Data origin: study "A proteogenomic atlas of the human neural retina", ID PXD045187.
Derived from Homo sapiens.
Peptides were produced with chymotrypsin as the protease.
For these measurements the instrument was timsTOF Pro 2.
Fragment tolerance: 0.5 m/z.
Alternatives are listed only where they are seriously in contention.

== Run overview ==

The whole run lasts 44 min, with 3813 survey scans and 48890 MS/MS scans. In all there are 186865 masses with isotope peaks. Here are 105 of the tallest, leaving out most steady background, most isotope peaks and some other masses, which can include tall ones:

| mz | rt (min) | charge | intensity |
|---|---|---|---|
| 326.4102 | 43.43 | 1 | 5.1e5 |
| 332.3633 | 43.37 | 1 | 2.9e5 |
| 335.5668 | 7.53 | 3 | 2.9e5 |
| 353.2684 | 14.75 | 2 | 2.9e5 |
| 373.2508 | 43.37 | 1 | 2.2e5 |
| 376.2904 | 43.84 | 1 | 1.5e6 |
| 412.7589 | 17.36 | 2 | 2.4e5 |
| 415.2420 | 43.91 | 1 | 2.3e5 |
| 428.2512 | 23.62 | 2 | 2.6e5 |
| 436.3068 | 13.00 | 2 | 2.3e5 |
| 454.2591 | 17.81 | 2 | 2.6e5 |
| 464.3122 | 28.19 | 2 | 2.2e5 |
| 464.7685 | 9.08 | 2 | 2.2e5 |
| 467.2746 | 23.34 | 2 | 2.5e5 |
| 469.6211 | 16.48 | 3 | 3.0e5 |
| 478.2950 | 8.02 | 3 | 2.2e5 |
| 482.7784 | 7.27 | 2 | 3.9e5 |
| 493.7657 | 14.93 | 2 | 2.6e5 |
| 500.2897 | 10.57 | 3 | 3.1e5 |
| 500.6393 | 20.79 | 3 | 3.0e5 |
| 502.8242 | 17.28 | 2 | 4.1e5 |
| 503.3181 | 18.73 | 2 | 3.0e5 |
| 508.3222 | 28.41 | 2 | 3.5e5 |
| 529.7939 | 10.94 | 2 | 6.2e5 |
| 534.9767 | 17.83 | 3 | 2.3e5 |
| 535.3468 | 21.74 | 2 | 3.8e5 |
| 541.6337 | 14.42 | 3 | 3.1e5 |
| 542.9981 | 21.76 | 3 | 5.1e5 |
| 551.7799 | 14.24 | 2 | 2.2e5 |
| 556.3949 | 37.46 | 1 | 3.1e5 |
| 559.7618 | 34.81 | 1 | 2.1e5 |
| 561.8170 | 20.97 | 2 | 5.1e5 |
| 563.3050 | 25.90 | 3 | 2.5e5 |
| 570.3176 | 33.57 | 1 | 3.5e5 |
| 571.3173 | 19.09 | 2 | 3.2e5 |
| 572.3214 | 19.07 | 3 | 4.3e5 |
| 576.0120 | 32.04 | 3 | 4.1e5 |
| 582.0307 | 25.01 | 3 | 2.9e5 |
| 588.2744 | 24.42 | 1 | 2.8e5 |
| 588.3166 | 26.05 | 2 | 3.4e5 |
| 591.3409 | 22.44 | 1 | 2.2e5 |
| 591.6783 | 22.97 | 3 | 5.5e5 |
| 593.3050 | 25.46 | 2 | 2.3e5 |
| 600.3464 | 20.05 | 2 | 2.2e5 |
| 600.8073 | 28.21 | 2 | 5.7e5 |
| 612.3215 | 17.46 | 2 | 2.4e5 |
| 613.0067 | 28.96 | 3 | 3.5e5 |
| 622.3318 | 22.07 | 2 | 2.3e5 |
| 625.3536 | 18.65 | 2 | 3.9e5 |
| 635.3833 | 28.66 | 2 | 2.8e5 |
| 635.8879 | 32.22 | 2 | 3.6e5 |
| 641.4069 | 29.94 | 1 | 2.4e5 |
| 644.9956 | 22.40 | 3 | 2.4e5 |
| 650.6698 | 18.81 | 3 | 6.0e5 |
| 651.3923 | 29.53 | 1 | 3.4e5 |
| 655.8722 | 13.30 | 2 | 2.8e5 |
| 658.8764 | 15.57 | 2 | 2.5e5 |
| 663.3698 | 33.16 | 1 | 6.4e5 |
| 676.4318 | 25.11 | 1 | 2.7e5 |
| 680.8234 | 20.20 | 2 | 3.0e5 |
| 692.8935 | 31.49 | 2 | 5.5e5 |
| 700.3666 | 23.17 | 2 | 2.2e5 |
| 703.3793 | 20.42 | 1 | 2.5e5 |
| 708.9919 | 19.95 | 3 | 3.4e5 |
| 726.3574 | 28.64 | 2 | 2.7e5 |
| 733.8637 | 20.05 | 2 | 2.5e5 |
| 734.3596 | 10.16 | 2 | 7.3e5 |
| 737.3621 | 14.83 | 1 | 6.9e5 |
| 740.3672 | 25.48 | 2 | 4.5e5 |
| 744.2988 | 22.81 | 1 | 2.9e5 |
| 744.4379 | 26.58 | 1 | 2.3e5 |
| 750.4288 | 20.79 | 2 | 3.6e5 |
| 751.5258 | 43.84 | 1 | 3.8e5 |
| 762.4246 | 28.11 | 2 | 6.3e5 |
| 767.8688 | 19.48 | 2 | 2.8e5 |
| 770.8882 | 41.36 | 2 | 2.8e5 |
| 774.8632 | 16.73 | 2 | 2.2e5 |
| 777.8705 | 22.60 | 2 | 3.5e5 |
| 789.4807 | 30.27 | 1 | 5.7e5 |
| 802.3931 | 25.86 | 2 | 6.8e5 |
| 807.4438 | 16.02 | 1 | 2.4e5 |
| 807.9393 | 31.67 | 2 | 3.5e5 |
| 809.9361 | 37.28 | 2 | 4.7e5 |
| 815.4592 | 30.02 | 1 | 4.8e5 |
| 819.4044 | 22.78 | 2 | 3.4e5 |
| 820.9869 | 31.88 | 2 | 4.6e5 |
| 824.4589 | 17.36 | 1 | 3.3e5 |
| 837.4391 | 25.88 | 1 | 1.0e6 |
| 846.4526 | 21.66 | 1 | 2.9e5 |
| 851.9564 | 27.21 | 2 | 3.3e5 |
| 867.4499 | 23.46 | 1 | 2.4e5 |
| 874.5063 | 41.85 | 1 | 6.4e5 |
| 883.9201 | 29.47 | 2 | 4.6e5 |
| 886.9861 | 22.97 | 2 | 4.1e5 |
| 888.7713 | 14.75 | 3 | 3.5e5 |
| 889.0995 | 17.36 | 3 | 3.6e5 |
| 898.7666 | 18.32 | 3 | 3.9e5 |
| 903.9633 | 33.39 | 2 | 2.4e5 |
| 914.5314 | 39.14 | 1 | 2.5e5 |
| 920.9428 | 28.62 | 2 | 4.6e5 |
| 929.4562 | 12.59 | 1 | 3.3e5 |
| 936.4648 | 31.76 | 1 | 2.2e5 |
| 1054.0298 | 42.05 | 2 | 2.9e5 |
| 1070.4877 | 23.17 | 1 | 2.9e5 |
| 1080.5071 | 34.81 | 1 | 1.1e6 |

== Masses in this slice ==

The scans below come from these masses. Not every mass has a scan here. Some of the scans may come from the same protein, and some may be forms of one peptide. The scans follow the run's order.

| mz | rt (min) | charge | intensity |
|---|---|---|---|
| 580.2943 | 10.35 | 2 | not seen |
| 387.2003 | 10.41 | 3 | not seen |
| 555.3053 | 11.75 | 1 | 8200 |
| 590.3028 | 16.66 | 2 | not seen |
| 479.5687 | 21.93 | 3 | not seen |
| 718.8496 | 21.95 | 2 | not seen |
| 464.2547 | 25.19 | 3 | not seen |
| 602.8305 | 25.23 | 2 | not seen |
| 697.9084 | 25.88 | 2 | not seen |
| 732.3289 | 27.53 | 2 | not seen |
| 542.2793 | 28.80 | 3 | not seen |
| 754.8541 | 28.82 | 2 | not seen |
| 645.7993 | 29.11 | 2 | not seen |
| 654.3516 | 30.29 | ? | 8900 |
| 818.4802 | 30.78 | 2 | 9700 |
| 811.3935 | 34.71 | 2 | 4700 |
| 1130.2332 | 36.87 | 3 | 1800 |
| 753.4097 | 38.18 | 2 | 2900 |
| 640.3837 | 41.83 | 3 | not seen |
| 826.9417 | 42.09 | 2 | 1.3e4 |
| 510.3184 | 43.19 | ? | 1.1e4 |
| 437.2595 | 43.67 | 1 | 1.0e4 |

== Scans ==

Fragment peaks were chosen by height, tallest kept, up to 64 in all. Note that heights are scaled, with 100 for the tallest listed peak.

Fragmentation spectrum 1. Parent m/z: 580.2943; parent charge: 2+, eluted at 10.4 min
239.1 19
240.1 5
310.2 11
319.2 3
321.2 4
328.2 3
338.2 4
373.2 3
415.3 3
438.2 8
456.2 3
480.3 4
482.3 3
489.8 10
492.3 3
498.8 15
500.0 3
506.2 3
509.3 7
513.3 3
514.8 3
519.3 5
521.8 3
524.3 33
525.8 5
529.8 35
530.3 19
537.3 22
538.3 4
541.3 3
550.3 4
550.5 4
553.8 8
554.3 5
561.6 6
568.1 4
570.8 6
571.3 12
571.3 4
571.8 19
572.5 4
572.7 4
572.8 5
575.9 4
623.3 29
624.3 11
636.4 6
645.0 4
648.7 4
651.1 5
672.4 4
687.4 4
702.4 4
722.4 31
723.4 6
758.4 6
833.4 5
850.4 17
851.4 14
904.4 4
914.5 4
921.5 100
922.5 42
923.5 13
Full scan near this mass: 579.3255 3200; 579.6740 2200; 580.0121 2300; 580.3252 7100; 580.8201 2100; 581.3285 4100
Assignments:
y2 +RY 338.2
y4 +GE 524.3
y5 +V 623.3
y6 +V 722.4
y7 +Q 850.4
y8 +A 921.5
y9^2 +H 529.8
b2 +TH 239.1
b3 +A 310.2
b4 +Q 438.2
b5 +V 537.3
b6 +V 636.4
b9^2 +GER 489.8
y2-NH3 321.2
y4-H2O 506.2
y7-NH3 833.4
y8-NH3 904.4
b5-H2O 519.3
a5 509.3
parent-H2O^2 571.3
b5+i 538.3
y5+i 624.3
y6+i 723.4
y8+i 922.5
Best match: THAQVVGERY
Confidence: 0.99
From: Retinol-binding protein 3 (RBP3, P10745)

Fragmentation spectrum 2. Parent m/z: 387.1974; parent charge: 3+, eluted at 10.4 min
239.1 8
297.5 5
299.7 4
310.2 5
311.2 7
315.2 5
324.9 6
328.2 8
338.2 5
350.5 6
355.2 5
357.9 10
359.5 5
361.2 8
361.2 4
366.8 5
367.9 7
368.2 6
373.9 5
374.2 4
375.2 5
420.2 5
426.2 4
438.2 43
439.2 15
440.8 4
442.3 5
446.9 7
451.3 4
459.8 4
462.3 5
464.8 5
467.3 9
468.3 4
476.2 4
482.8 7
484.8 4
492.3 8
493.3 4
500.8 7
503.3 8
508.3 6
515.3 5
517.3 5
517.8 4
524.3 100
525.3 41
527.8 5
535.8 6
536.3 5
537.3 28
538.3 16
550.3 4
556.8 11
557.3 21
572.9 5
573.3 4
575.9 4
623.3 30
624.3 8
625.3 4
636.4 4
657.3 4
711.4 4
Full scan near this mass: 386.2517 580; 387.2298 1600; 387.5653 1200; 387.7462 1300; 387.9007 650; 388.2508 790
Same neutral mass as scan 1, in a different charge state and at about the same time. Recurring here: scan 1's b2, b3, b4, b5, b6, y2, y4 and y5.
Assignments:
y2 +RY 338.2
y3 +E 467.3
y4 +G 524.3
y5 +V 623.3
b2 +TH 239.1
b3 +A 310.2
b4 +Q 438.2
b5 +V 537.3
b6 +V 636.4
b4-H2O 420.2
b4+i 439.2
y4+i 525.3
y5+i 624.3
Best match: THAQVVGERY
Confidence: 0.99
From: Retinol-binding protein 3 (RBP3, P10745)

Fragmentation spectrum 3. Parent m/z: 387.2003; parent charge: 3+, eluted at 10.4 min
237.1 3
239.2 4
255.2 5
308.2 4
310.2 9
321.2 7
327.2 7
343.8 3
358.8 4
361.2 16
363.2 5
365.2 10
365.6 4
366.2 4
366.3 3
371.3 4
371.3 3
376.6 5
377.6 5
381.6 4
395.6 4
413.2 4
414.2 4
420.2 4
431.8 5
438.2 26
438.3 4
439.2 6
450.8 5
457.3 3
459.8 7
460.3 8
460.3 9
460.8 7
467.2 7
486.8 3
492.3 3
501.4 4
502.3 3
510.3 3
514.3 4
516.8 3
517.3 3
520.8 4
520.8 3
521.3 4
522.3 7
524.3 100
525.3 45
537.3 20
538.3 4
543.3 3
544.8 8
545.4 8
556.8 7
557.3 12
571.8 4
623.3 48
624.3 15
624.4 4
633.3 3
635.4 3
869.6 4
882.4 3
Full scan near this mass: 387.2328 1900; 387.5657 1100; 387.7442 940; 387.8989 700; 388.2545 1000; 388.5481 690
The same neutral mass as scan 1, in a different charge state and at about the same time. The peaks in common include that scan's b2, b3, b4, b5, y4 and y5.
Assignments:
y3 +ERY 467.2
y4 +G 524.3
y5 +V 623.3
b2 +TH 239.2
b3 +A 310.2
b4 +Q 438.2
b5 +V 537.3
b4-H2O 420.2
y4+i 525.3
b5+i 538.3
y5+i 624.3
Best match: THAQVVGERY
Confidence: 0.99
From: Retinol-binding protein 3 (RBP3, P10745)

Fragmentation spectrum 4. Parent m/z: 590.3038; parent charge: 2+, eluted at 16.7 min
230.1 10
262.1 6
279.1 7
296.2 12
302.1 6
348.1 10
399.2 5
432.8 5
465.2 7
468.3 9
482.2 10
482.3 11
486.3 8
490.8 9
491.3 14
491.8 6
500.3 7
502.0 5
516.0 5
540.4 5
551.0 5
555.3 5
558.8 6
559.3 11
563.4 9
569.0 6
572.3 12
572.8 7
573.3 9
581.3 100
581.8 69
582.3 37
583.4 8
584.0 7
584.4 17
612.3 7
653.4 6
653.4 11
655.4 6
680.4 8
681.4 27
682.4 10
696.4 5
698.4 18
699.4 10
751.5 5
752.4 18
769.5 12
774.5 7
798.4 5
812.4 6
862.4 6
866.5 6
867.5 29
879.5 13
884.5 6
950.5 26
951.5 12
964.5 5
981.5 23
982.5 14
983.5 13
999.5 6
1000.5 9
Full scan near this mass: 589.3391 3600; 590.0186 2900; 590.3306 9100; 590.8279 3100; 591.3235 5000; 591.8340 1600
Assignments:
y2 +NY 296.2
y4 +AD 482.3
y8 879.5
y9 +A 950.5
b2 +QT 230.1
b5 +AGK 486.3
b7 +LV 698.4
b8 +A 769.5
b9 +D 884.5
y2-NH3 279.1
y4-NH3 465.2
y8-NH3 862.4
b5-H2O 468.3
b7-H2O 680.4
b7-NH3 681.4
b8-H2O 751.5
b8-NH3 752.4
b9-H2O 866.5
b9-NH3 867.5
b10-NH3 981.5
b7-NH3+i 682.4
b7+i 699.4
y9+i 951.5
b10-NH3+i 982.5
Best match: QTAGKLVADNY
Confidence: 0.99
From: Retinol-binding protein 3 (RBP3, P10745)

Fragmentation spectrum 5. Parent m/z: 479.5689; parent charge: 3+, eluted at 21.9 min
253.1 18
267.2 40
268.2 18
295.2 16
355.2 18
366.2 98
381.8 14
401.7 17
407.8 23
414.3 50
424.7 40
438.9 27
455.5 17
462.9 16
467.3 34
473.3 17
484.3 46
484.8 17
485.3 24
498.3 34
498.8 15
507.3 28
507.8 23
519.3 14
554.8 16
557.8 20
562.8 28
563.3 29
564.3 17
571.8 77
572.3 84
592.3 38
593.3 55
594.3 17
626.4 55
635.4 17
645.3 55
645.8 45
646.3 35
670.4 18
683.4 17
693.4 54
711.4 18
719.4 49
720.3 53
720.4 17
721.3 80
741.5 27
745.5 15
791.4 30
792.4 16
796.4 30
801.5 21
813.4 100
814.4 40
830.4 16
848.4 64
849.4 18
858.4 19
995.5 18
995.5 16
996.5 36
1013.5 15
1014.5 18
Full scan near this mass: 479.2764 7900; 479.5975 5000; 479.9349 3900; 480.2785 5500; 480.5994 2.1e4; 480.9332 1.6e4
Assignments:
y6 813.4
y8 +AE 1013.5
y8^2 507.3
y10^2 +FE 645.3
b6 721.3
y3-H2O 414.3
a2 267.2
y2 or b2 295.2
y9^3 or b9^3 381.8
b9-H2O^2 or y9-H2O^2 562.8
y9^2 or b9^2 571.8
y6+i 814.4
Best match: FFEAEPRQHLY
Confidence: 0.99
From: Retinol-binding protein 3 (RBP3, P10745)

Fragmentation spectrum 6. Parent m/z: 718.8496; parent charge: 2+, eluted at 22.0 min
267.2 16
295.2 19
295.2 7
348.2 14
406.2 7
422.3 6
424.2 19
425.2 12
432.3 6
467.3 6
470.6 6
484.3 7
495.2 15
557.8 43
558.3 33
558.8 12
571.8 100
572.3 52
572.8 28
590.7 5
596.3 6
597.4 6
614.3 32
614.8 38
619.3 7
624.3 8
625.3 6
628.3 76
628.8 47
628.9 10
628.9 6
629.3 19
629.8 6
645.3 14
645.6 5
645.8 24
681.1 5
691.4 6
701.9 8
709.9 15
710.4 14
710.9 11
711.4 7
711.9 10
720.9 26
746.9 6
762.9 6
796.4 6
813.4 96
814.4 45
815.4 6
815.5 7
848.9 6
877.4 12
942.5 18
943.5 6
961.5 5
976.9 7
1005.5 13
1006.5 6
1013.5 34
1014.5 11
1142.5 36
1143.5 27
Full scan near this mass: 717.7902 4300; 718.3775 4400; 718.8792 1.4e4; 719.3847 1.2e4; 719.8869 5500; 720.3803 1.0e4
The same neutral mass as scan 5, in a different charge state and at about the same time. The peaks in common include scan 5's y6, y8 and y10^2.
Assignments:
y3 +HLY 432.3
y6 +PRQ 813.4
y7 +E 942.5
y8 +A 1013.5
y9 +E 1142.5
y10^2 +F 645.3
b3 +FFE 424.2
b4 +A 495.2
b5 +E 624.3
b7 +PR 877.4
b8 +Q 1005.5
b10^2 +HL 628.3
y6-NH3 796.4
b3-H2O 406.2
a2 267.2
a4 467.3
a5 596.3
y2 or b2 295.2
y9^2 or b9^2 571.8
parent-H2O^2 709.9
y6+i 814.4
y7+i 943.5
b8+i 1006.5
y8+i 1014.5
y9+i 1143.5
Best match: FFEAEPRQHLY
Confidence: 0.99
From: Retinol-binding protein 3 (RBP3, P10745)

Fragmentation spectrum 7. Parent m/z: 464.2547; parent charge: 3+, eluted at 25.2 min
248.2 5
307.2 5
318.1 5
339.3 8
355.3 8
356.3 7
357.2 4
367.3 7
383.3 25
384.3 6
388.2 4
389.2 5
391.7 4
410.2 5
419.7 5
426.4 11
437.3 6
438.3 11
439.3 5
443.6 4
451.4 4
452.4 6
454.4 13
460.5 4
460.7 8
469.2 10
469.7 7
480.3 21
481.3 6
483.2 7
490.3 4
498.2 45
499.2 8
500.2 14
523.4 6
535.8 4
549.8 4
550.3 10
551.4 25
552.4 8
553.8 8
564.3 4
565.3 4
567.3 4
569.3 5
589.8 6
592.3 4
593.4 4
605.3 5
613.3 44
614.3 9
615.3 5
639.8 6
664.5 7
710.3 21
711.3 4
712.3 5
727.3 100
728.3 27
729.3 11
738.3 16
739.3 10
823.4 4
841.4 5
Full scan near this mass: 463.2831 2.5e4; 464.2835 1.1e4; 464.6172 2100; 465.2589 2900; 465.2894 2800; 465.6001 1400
Assignments:
y3 +C(+57.02)RY 498.2
y4 +D 613.3
y5 +N 727.3
y7^2 +PL 469.2
b4 454.4
b5 +P 551.4
b6 +L 664.5
b10^2 605.3
y5-NH3 710.3
b4-NH3 437.3
b8-H2O^2 438.3
a4 426.4
y3+i 499.2
b5+i 552.4
y4+i 614.3
y5-NH3+i 711.3
y5+i 728.3
Best match: VKLLPLNDC(+57.02)RY
Confidence: 0.99
From: Cofilin-2 (CFL2, Q9Y281)

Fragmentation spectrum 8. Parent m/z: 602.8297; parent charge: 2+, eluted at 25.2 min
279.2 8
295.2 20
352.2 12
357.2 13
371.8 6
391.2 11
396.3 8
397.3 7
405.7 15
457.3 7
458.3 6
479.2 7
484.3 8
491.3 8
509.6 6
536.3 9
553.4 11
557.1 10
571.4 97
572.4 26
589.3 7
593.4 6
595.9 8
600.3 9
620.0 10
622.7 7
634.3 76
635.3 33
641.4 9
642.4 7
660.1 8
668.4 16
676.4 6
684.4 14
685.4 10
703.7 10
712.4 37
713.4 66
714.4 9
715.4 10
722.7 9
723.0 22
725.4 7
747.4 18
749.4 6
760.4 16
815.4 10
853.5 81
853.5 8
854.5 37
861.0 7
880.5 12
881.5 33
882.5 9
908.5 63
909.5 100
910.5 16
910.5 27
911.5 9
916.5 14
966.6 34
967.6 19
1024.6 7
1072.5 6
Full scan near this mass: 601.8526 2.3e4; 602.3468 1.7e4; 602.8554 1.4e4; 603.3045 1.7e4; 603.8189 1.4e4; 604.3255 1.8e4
Assignments:
y3 +LGY 352.2
y6 +PGQ 634.3
y7 +L 747.4
b4 458.3
b5 +L 571.4
b6 +P 668.4
b7 +G 725.4
b8 +Q 853.5
b9 +L 966.6
b5-H2O 553.4
b5+i 572.4
y6+i 635.3
b9+i 967.6
Best match: KTEVLPGQLGY
Confidence: 0.99
From: Retinol-binding protein 3 (RBP3, P10745)

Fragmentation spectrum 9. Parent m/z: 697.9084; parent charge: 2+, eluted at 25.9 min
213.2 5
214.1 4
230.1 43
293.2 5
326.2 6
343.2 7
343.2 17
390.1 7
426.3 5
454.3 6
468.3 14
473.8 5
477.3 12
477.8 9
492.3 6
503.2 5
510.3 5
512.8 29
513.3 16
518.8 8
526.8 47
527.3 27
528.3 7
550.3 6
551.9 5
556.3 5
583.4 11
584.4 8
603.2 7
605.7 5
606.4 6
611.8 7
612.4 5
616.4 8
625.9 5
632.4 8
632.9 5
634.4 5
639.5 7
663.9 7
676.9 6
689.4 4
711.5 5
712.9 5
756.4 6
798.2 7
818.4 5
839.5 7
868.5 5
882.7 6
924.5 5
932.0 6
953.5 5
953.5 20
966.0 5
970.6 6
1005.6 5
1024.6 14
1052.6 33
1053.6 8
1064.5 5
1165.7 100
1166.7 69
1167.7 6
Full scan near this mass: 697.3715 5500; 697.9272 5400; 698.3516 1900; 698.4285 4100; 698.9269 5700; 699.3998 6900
Assignments:
y2 +PN 230.1
y3 +L 343.2
y6 +GGV 556.3
b4 426.3
b5 +T 527.3
b7 +IA 711.5
b8 +Q 839.5
b10 +GG 953.5
b10^2 477.3
b11 +V 1052.6
b11^2 526.8
b12 +L 1165.7
b12^2 583.4
y3-NH3 326.2
b5-NH3 510.3
b10-H2O^2 468.3
a6 612.4
a11 1024.6
b5+i 528.3
b11+i 1053.6
b12+i 1166.7
Best match: LGRVTIAQGGVLPN
Confidence: 0.99
From: Histone H2A type 1-C (H2AC6, Q93077) (or a close relative)

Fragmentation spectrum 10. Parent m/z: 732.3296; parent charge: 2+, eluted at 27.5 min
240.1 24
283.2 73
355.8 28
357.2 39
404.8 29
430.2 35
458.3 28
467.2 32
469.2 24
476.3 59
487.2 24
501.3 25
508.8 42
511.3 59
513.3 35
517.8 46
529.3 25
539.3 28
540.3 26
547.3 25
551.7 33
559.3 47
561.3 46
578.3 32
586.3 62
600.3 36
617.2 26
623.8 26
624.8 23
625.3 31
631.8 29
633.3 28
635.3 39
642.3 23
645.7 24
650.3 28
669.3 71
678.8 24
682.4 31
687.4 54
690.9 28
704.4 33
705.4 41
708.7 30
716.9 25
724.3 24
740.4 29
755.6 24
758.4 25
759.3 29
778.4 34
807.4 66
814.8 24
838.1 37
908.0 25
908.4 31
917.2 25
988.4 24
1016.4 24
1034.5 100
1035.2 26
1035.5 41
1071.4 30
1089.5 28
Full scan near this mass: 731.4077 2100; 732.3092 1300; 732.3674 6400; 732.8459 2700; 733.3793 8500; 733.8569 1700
Assignments:
y2 +TY 283.2
y3 +F 430.2
y4 +E 559.3
y6 +AE 759.3
y9 +AGT 988.4
y10 +T 1089.5
b5 476.3
b6 +A 547.3
b8 +GT 705.4
b11 +AEE 1034.5
y10-H2O 1071.4
b4-H2O 357.2
b5-H2O 458.3
b6-H2O 529.3
b7-H2O 586.3
b8-H2O 687.4
b9-H2O 758.4
b11-H2O 1016.4
Best match: TSSVTAGTAEEFTY
Confidence: 0.99
From: Retinol-binding protein 3 (RBP3, P10745)

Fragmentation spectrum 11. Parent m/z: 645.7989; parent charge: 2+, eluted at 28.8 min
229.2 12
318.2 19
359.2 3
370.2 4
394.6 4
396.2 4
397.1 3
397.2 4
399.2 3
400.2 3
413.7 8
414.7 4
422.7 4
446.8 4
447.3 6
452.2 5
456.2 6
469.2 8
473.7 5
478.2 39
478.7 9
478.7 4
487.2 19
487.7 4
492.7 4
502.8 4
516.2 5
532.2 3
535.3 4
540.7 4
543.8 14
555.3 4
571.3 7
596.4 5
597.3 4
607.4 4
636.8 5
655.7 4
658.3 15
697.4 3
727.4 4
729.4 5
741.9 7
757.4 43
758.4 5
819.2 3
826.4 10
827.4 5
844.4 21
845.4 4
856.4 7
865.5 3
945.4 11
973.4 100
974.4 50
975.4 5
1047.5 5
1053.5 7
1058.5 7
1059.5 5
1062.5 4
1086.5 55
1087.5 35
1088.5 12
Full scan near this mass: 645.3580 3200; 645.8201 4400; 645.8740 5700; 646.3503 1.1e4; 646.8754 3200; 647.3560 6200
Assignments:
y2 +LW 318.2
y3 +E 447.3
y9 1047.5
b4 456.2
b5 +D 571.3
b6 +S 658.3
b7 +V 757.4
b8 +S 844.4
b9 +E 973.4
b9^2 487.2
b10 +L 1086.5
b10^2 543.8
b8-H2O 826.4
b9-H2O^2 478.2
a7 729.4
a9 945.4
a10 1058.5
parent-H2O^2 636.8
b7+i 758.4
b8+i 845.4
b9+i 974.4
b10+i 1087.5
Best match: SRPDDSVSELW
Confidence: 0.99
From: Retinol-binding protein 3 (RBP3, P10745)

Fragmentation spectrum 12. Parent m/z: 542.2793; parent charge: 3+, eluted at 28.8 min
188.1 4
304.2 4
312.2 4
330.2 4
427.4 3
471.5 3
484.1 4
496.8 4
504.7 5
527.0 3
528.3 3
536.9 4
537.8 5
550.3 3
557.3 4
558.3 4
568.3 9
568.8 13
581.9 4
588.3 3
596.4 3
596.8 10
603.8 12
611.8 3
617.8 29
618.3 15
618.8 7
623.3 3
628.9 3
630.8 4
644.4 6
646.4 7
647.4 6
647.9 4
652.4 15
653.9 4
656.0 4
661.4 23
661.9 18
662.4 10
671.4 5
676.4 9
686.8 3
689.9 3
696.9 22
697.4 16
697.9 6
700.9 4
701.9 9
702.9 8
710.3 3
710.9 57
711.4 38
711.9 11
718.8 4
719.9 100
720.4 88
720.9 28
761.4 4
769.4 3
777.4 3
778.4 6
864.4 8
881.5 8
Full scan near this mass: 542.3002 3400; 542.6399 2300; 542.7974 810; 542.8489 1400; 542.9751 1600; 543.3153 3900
Assignments:
y2 +VW 304.2
y6 761.4
y11^2 646.4
y12^2 +F 719.9
y13^2 +V 769.4
b6 676.4
b7 +T 777.4
b8 +S 864.4
b9^2 +K 496.8
b11^2 +VT 596.8
b12^2 +E 661.4
b13^2 +V 710.9
b12-H2O^2 652.4
b13-H2O^2 701.9
Best match: SVFDRATSKVTEVW
Confidence: 0.99
From: Retinol-binding protein 3 (RBP3, P10745)

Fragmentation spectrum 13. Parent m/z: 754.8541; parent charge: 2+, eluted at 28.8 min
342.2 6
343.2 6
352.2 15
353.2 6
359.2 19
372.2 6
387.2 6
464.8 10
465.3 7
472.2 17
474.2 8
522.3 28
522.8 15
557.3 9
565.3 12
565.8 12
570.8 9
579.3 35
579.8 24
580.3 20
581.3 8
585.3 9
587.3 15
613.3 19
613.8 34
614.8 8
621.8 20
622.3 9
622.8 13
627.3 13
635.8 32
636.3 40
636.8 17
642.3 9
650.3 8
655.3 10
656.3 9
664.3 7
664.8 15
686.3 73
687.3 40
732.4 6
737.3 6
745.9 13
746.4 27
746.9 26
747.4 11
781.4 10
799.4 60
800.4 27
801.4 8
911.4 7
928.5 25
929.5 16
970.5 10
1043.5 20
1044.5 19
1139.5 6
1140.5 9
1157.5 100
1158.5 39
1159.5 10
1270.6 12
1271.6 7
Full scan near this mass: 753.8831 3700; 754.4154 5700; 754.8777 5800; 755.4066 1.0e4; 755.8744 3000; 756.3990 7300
Assignments:
y3 +IGY 352.2
y5 +DN 581.3
b3 +SFH 372.2
b5 +TN 587.3
b6 +V 686.3
b7 +L 799.4
b8 +E 928.5
b8^2 464.8
b9 +D 1043.5
b9^2 522.3
b10 +N 1157.5
b10^2 579.3
b11 +I 1270.6
b11^2 635.8
b12^2 +G 664.3
b7-H2O 781.4
b8-NH3 911.4
b10-H2O 1139.5
b10-NH3 1140.5
parent-H2O^2 745.9
b6+i 687.3
b7+i 800.4
b8+i 929.5
b10+i 1158.5
b11+i 1271.6
Best match: SFHTNVLEDNIGY
Confidence: 0.99
From: Retinol-binding protein 3 (RBP3, P10745)

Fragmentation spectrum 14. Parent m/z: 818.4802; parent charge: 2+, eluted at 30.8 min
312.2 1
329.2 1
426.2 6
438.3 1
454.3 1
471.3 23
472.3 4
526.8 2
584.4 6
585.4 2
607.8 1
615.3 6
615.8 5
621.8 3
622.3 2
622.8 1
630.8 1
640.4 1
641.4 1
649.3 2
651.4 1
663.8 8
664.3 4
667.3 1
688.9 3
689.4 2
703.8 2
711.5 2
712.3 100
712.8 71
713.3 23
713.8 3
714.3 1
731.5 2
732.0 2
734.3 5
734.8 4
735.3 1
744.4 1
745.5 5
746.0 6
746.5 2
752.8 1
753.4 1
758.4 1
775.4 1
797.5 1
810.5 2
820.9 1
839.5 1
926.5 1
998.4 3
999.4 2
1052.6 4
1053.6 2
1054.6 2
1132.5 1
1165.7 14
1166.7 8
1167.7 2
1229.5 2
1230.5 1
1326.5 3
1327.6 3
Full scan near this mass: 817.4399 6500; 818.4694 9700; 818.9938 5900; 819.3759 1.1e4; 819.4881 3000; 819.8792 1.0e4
Relative to scan 9, the neutral mass is about 241.14 Da heavier. The peaks in common include scan 9's b4, b11, b11^2 and b12. Moved by the same mass: that scan's y2 to 471.3 (y4 here), y3 to 584.4 (y5 here).
Assignments:
y4 471.3
y5 +L 584.4
b4 426.2
b11 1052.6
b11^2 526.8
b12 +L 1165.7
b14^2 +PN 688.9
b15^2 +I 745.5
y4+i 472.3
y5+i 585.4
b11+i 1053.6
b12+i 1166.7
Best match: LGRVTIAQGGVLPNIQ
Confidence: 0.90
From: Histone H2A type 1-C (H2AC6, Q93077) (or a close relative)

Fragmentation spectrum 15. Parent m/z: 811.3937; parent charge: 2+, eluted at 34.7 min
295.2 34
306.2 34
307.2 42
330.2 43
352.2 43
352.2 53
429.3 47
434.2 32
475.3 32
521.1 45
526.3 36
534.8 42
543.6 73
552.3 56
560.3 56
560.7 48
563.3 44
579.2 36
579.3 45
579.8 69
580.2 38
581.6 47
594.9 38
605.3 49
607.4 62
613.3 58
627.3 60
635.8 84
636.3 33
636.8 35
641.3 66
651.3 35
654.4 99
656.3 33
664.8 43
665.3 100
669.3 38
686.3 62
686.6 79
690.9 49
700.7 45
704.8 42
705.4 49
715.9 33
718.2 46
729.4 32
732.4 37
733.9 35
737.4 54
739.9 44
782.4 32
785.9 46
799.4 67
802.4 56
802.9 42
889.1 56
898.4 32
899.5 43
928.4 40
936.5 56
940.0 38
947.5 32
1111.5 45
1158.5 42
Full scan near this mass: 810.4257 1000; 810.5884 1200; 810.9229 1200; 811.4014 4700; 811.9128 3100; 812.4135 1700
Against scan 13, the neutral mass is about 113.08 Da heavier. Recurring here: that scan's b6, b7 and b8.
Assignments:
y2 +YL 295.2
y3 +G 352.2
y5 +NI 579.3
y8 +LED 936.5
b6 686.3
b7 +L 799.4
b8 +E 928.4
b6-NH3 669.3
parent-H2O^2 802.4
Best match: SFHTNVLEDNIGYL
Confidence: 0.90
From: Retinol-binding protein 3 (RBP3, P10745)

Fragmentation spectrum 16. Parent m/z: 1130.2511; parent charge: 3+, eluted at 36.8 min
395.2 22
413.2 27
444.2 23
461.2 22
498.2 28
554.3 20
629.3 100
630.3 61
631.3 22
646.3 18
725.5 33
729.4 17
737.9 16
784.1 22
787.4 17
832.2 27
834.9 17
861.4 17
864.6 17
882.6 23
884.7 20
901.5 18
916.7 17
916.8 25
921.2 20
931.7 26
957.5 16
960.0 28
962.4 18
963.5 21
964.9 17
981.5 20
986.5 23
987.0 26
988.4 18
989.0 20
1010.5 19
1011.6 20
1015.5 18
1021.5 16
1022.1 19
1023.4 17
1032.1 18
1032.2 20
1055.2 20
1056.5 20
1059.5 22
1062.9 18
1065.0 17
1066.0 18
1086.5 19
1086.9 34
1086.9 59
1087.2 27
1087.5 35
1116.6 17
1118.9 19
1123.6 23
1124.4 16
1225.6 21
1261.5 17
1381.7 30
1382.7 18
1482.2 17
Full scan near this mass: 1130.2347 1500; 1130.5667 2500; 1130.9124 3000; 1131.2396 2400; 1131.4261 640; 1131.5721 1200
Assignments:
y4 461.2
y6 +PA 629.3
y12 1261.5
y16^2 787.4
y19^2 +SWE 988.4
y20^2 +S 1032.2
y25^2 1225.6
y28^3 +RSV 931.7
y31^3 +PTA 1021.5
b20^2 987.0
b22^2 +GV 1065.0
b33^3 1086.9
b17-H2O^2 834.9
a7 725.5
Best match: LTIPTARSVGASDGSSWEGVGVTPHVVVPAEEAL
Confidence: 0.60
From: Retinol-binding protein 3 (RBP3, P10745), if the peptide is right

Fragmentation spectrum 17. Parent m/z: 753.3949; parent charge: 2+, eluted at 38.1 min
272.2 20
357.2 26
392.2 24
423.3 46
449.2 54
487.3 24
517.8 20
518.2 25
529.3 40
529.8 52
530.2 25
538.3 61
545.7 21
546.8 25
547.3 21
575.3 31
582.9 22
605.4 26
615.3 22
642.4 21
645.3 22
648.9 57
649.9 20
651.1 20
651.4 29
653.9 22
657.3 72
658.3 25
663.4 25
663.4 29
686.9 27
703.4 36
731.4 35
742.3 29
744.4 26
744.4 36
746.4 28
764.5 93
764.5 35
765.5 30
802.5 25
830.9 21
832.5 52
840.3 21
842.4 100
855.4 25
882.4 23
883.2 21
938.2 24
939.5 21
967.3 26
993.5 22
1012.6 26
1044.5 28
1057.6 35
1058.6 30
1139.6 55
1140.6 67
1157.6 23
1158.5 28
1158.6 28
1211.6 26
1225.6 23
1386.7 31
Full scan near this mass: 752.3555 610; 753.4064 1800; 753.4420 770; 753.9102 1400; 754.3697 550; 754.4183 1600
Assignments:
y3 +KIY 423.3
y4 +D 538.3
y5 +L 651.4
y6 +L 764.5
y9 +PPV 1057.6
y9^2 529.3
b3 +FDE 392.2
b4 +G 449.2
b7 +PPV 742.3
b8 +L 855.4
b11 +LDK 1211.6
a5 518.2
a6 615.3
parent-H2O^2 744.4
y9+i 1058.6
Best match: FDEGPPVLLDKIY
Confidence: 0.99
From: Retinol-binding protein 3 (RBP3, P10745)

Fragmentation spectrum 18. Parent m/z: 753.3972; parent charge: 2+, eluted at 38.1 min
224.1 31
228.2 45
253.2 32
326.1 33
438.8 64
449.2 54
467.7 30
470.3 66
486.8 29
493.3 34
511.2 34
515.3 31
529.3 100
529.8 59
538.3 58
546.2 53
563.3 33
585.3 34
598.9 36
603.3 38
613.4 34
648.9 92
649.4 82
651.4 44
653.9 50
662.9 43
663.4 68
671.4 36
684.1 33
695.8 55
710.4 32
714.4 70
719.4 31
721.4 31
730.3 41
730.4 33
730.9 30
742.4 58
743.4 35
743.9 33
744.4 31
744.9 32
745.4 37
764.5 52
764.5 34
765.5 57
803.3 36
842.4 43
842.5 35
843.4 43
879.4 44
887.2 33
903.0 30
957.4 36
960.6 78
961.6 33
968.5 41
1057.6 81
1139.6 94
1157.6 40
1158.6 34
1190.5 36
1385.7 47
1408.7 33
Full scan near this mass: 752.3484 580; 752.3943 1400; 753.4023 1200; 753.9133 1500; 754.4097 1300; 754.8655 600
Same precursor as scan 17 and at about the same time. Shared peaks include scan 17's b4, b7, y4, y5, y6, y9 and y9^2.
Assignments:
y4 538.3
y5 +L 651.4
y6 +L 764.5
y8 +PV 960.6
y9 +P 1057.6
y9^2 529.3
b4 449.2
b5 +P 546.2
b7 +PV 742.4
b9 +LL 968.5
b7+i 743.4
y8+i 961.6
Best match: FDEGPPVLLDKIY
Confidence: 0.99
From: Retinol-binding protein 3 (RBP3, P10745)

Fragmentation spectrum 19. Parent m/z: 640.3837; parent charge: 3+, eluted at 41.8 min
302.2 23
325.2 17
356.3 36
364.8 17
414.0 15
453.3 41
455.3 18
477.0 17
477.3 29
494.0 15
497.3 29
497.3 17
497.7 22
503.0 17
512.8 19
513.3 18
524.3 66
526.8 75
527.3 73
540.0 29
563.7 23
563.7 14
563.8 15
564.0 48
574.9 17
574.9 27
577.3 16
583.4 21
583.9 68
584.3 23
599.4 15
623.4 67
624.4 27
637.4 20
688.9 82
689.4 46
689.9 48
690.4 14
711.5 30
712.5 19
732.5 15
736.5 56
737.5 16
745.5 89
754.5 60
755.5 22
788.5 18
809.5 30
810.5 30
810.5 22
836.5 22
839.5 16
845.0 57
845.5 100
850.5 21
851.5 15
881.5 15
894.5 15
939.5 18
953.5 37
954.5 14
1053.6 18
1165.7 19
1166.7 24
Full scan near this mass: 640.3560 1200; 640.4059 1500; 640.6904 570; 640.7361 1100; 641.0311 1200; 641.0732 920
Against scan 14, the neutral mass is about 283.18 Da heavier. Recurring here: that scan's b11^2, b12, b14^2 and b15^2. Moved by the same mass: scan 14's y4 to 754.5 (y7 here).
Assignments:
y3 +AVL 302.2
y7 754.5
b5 527.3
b7 +IA 711.5
b7^2 356.3
b8 +Q 839.5
b10 +GG 953.5
b10^2 477.3
b11^2 +V 526.8
b12 +L 1165.7
b12^2 583.4
b14^2 +PN 688.9
b15^2 +I 745.5
b16^2 +Q 809.5
b17^2 +A 845.0
y8-NH3 850.5
y7-H2O or b15-H2O^2 736.5
b18^2 or y18-H2O^2 894.5
y7+i 755.5
b10+i 954.5
Best match: LGRVTIAQGGVLPNIQAVL
Confidence: 0.99
From: Histone H2A type 1-C (H2AC6, Q93077) (or a close relative)

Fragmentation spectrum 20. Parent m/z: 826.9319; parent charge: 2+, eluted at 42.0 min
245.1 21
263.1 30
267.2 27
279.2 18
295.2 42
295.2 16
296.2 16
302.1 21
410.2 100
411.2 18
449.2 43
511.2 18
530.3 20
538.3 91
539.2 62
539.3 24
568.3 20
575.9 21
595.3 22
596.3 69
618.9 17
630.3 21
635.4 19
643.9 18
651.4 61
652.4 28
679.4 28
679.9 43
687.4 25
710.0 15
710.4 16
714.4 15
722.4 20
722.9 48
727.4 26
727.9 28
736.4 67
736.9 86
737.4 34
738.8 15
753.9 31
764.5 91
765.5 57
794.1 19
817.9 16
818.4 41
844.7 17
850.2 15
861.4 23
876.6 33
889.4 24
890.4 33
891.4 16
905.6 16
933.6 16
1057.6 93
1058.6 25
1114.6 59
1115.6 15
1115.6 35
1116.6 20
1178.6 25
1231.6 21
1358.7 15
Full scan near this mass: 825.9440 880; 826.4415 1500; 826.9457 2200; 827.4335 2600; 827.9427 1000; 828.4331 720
Relative to scan 18, this peptide measures about 147.07 Da heavier. Shared peaks include that scan's y4, y5, y6 and y9. Shifted by that mass: scan 18's b4 to 596.3 (b5 here), b7 to 889.4 (b8 here).
Assignments:
y4 538.3
y5 +L 651.4
y6 +L 764.5
y9 +PPV 1057.6
y10 +G 1114.6
b3 +FFD 410.2
b5 +EG 596.3
b8 +PPV 889.4
b13^2 736.4
a2 267.2
a4 511.2
a5 568.3
a8 861.4
y2 or b2 295.2
y12^2 or b12^2 679.9
y12 or b12 1358.7
parent-H2O^2 817.9
b3+i 411.2
y5+i 652.4
y6+i 765.5
y9+i 1058.6
Best match: FFDEGPPVLLDKIY
Confidence: 0.99
From: Retinol-binding protein 3 (RBP3, P10745)

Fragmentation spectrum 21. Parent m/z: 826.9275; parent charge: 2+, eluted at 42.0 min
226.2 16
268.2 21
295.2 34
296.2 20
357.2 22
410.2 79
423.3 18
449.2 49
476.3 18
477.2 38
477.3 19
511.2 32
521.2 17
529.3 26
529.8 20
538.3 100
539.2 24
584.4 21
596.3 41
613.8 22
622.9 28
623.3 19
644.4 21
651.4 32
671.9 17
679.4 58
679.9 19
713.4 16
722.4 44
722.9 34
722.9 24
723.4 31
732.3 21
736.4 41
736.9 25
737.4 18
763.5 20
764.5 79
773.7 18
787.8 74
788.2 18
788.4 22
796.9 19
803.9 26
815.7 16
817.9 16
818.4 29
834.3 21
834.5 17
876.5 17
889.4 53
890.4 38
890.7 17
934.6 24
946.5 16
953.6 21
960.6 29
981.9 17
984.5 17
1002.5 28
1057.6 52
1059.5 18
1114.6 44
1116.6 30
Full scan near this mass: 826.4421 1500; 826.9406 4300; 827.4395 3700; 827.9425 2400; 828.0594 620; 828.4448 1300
Same precursor as scan 20 and at about the same time. The peaks in common include that scan's b5, b8, b13^2, y4, y5, y6, y9 and y10.
Assignments:
y3 +KIY 423.3
y4 +D 538.3
y5 +L 651.4
y6 +L 764.5
y8 +PV 960.6
y9 +P 1057.6
y9^2 529.3
y10 +G 1114.6
b3 +FFD 410.2
b4 +E 539.2
b5 +G 596.3
b8 +PPV 889.4
b9 +L 1002.5
b13^2 736.4
b9-H2O 984.5
a4 511.2
y2 or b2 295.2
b4-H2O or y4-NH3 521.2
y12^2 or b12^2 679.9
parent-H2O^2 817.9
b8+i 890.4
Best match: FFDEGPPVLLDKIY
Confidence: 0.99
From: Retinol-binding protein 3 (RBP3, P10745)

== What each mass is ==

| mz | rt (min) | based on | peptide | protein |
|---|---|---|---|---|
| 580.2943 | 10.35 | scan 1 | THAQVVGERY | RBP3 |
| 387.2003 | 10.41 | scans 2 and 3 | THAQVVGERY | RBP3 |
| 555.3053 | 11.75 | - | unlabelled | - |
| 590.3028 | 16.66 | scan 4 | QTAGKLVADNY | RBP3 |
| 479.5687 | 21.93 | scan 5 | FFEAEPRQHLY | RBP3 |
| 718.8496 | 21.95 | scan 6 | FFEAEPRQHLY | RBP3 |
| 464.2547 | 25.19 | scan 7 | VKLLPLNDC(+57.02)RY | CFL2 |
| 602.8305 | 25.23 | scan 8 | KTEVLPGQLGY | RBP3 |
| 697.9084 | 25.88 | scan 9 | LGRVTIAQGGVLPN | H2AC6 (or a close relative) |
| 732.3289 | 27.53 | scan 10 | TSSVTAGTAEEFTY | RBP3 |
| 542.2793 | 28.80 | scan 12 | SVFDRATSKVTEVW | RBP3 |
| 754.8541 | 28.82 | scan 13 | SFHTNVLEDNIGY | RBP3 |
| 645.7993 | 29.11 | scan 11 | SRPDDSVSELW | RBP3 |
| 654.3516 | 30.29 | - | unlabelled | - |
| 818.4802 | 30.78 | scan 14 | LGRVTIAQGGVLPNIQ | H2AC6 (or a close relative) |
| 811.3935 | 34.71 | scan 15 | SFHTNVLEDNIGYL | RBP3 |
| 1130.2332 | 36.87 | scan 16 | LTIPTARSVGASDGSSWEGVGVTPHVVVPAEEAL (uncertain) | RBP3, if the peptide is right |
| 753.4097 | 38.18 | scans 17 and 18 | FDEGPPVLLDKIY | RBP3 |
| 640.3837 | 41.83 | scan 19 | LGRVTIAQGGVLPNIQAVL | H2AC6 (or a close relative) |
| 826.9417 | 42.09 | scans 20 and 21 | FFDEGPPVLLDKIY | RBP3 |
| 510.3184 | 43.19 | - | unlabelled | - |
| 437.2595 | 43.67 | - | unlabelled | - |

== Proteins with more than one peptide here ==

- Scans 1, 2, 3, 4, 5, 6, 8, 10, 11, 12, 13, 15, 17, 18, 20 and 21: 11 peptides of Retinol-binding protein 3 (RBP3, P10745). These scans cover residues 735-745, 800-824, 942-952, 1032-1045, 1099-1133 and 1143-1156 of its 1247 residues. Scan 16 may belong here too.
- Scans 9, 14 and 19: 3 peptides of Histone H2A type 1-C (H2AC6, Q93077). These scans cover residues 98-116 of its 130 residues. Each could also come from a close relative.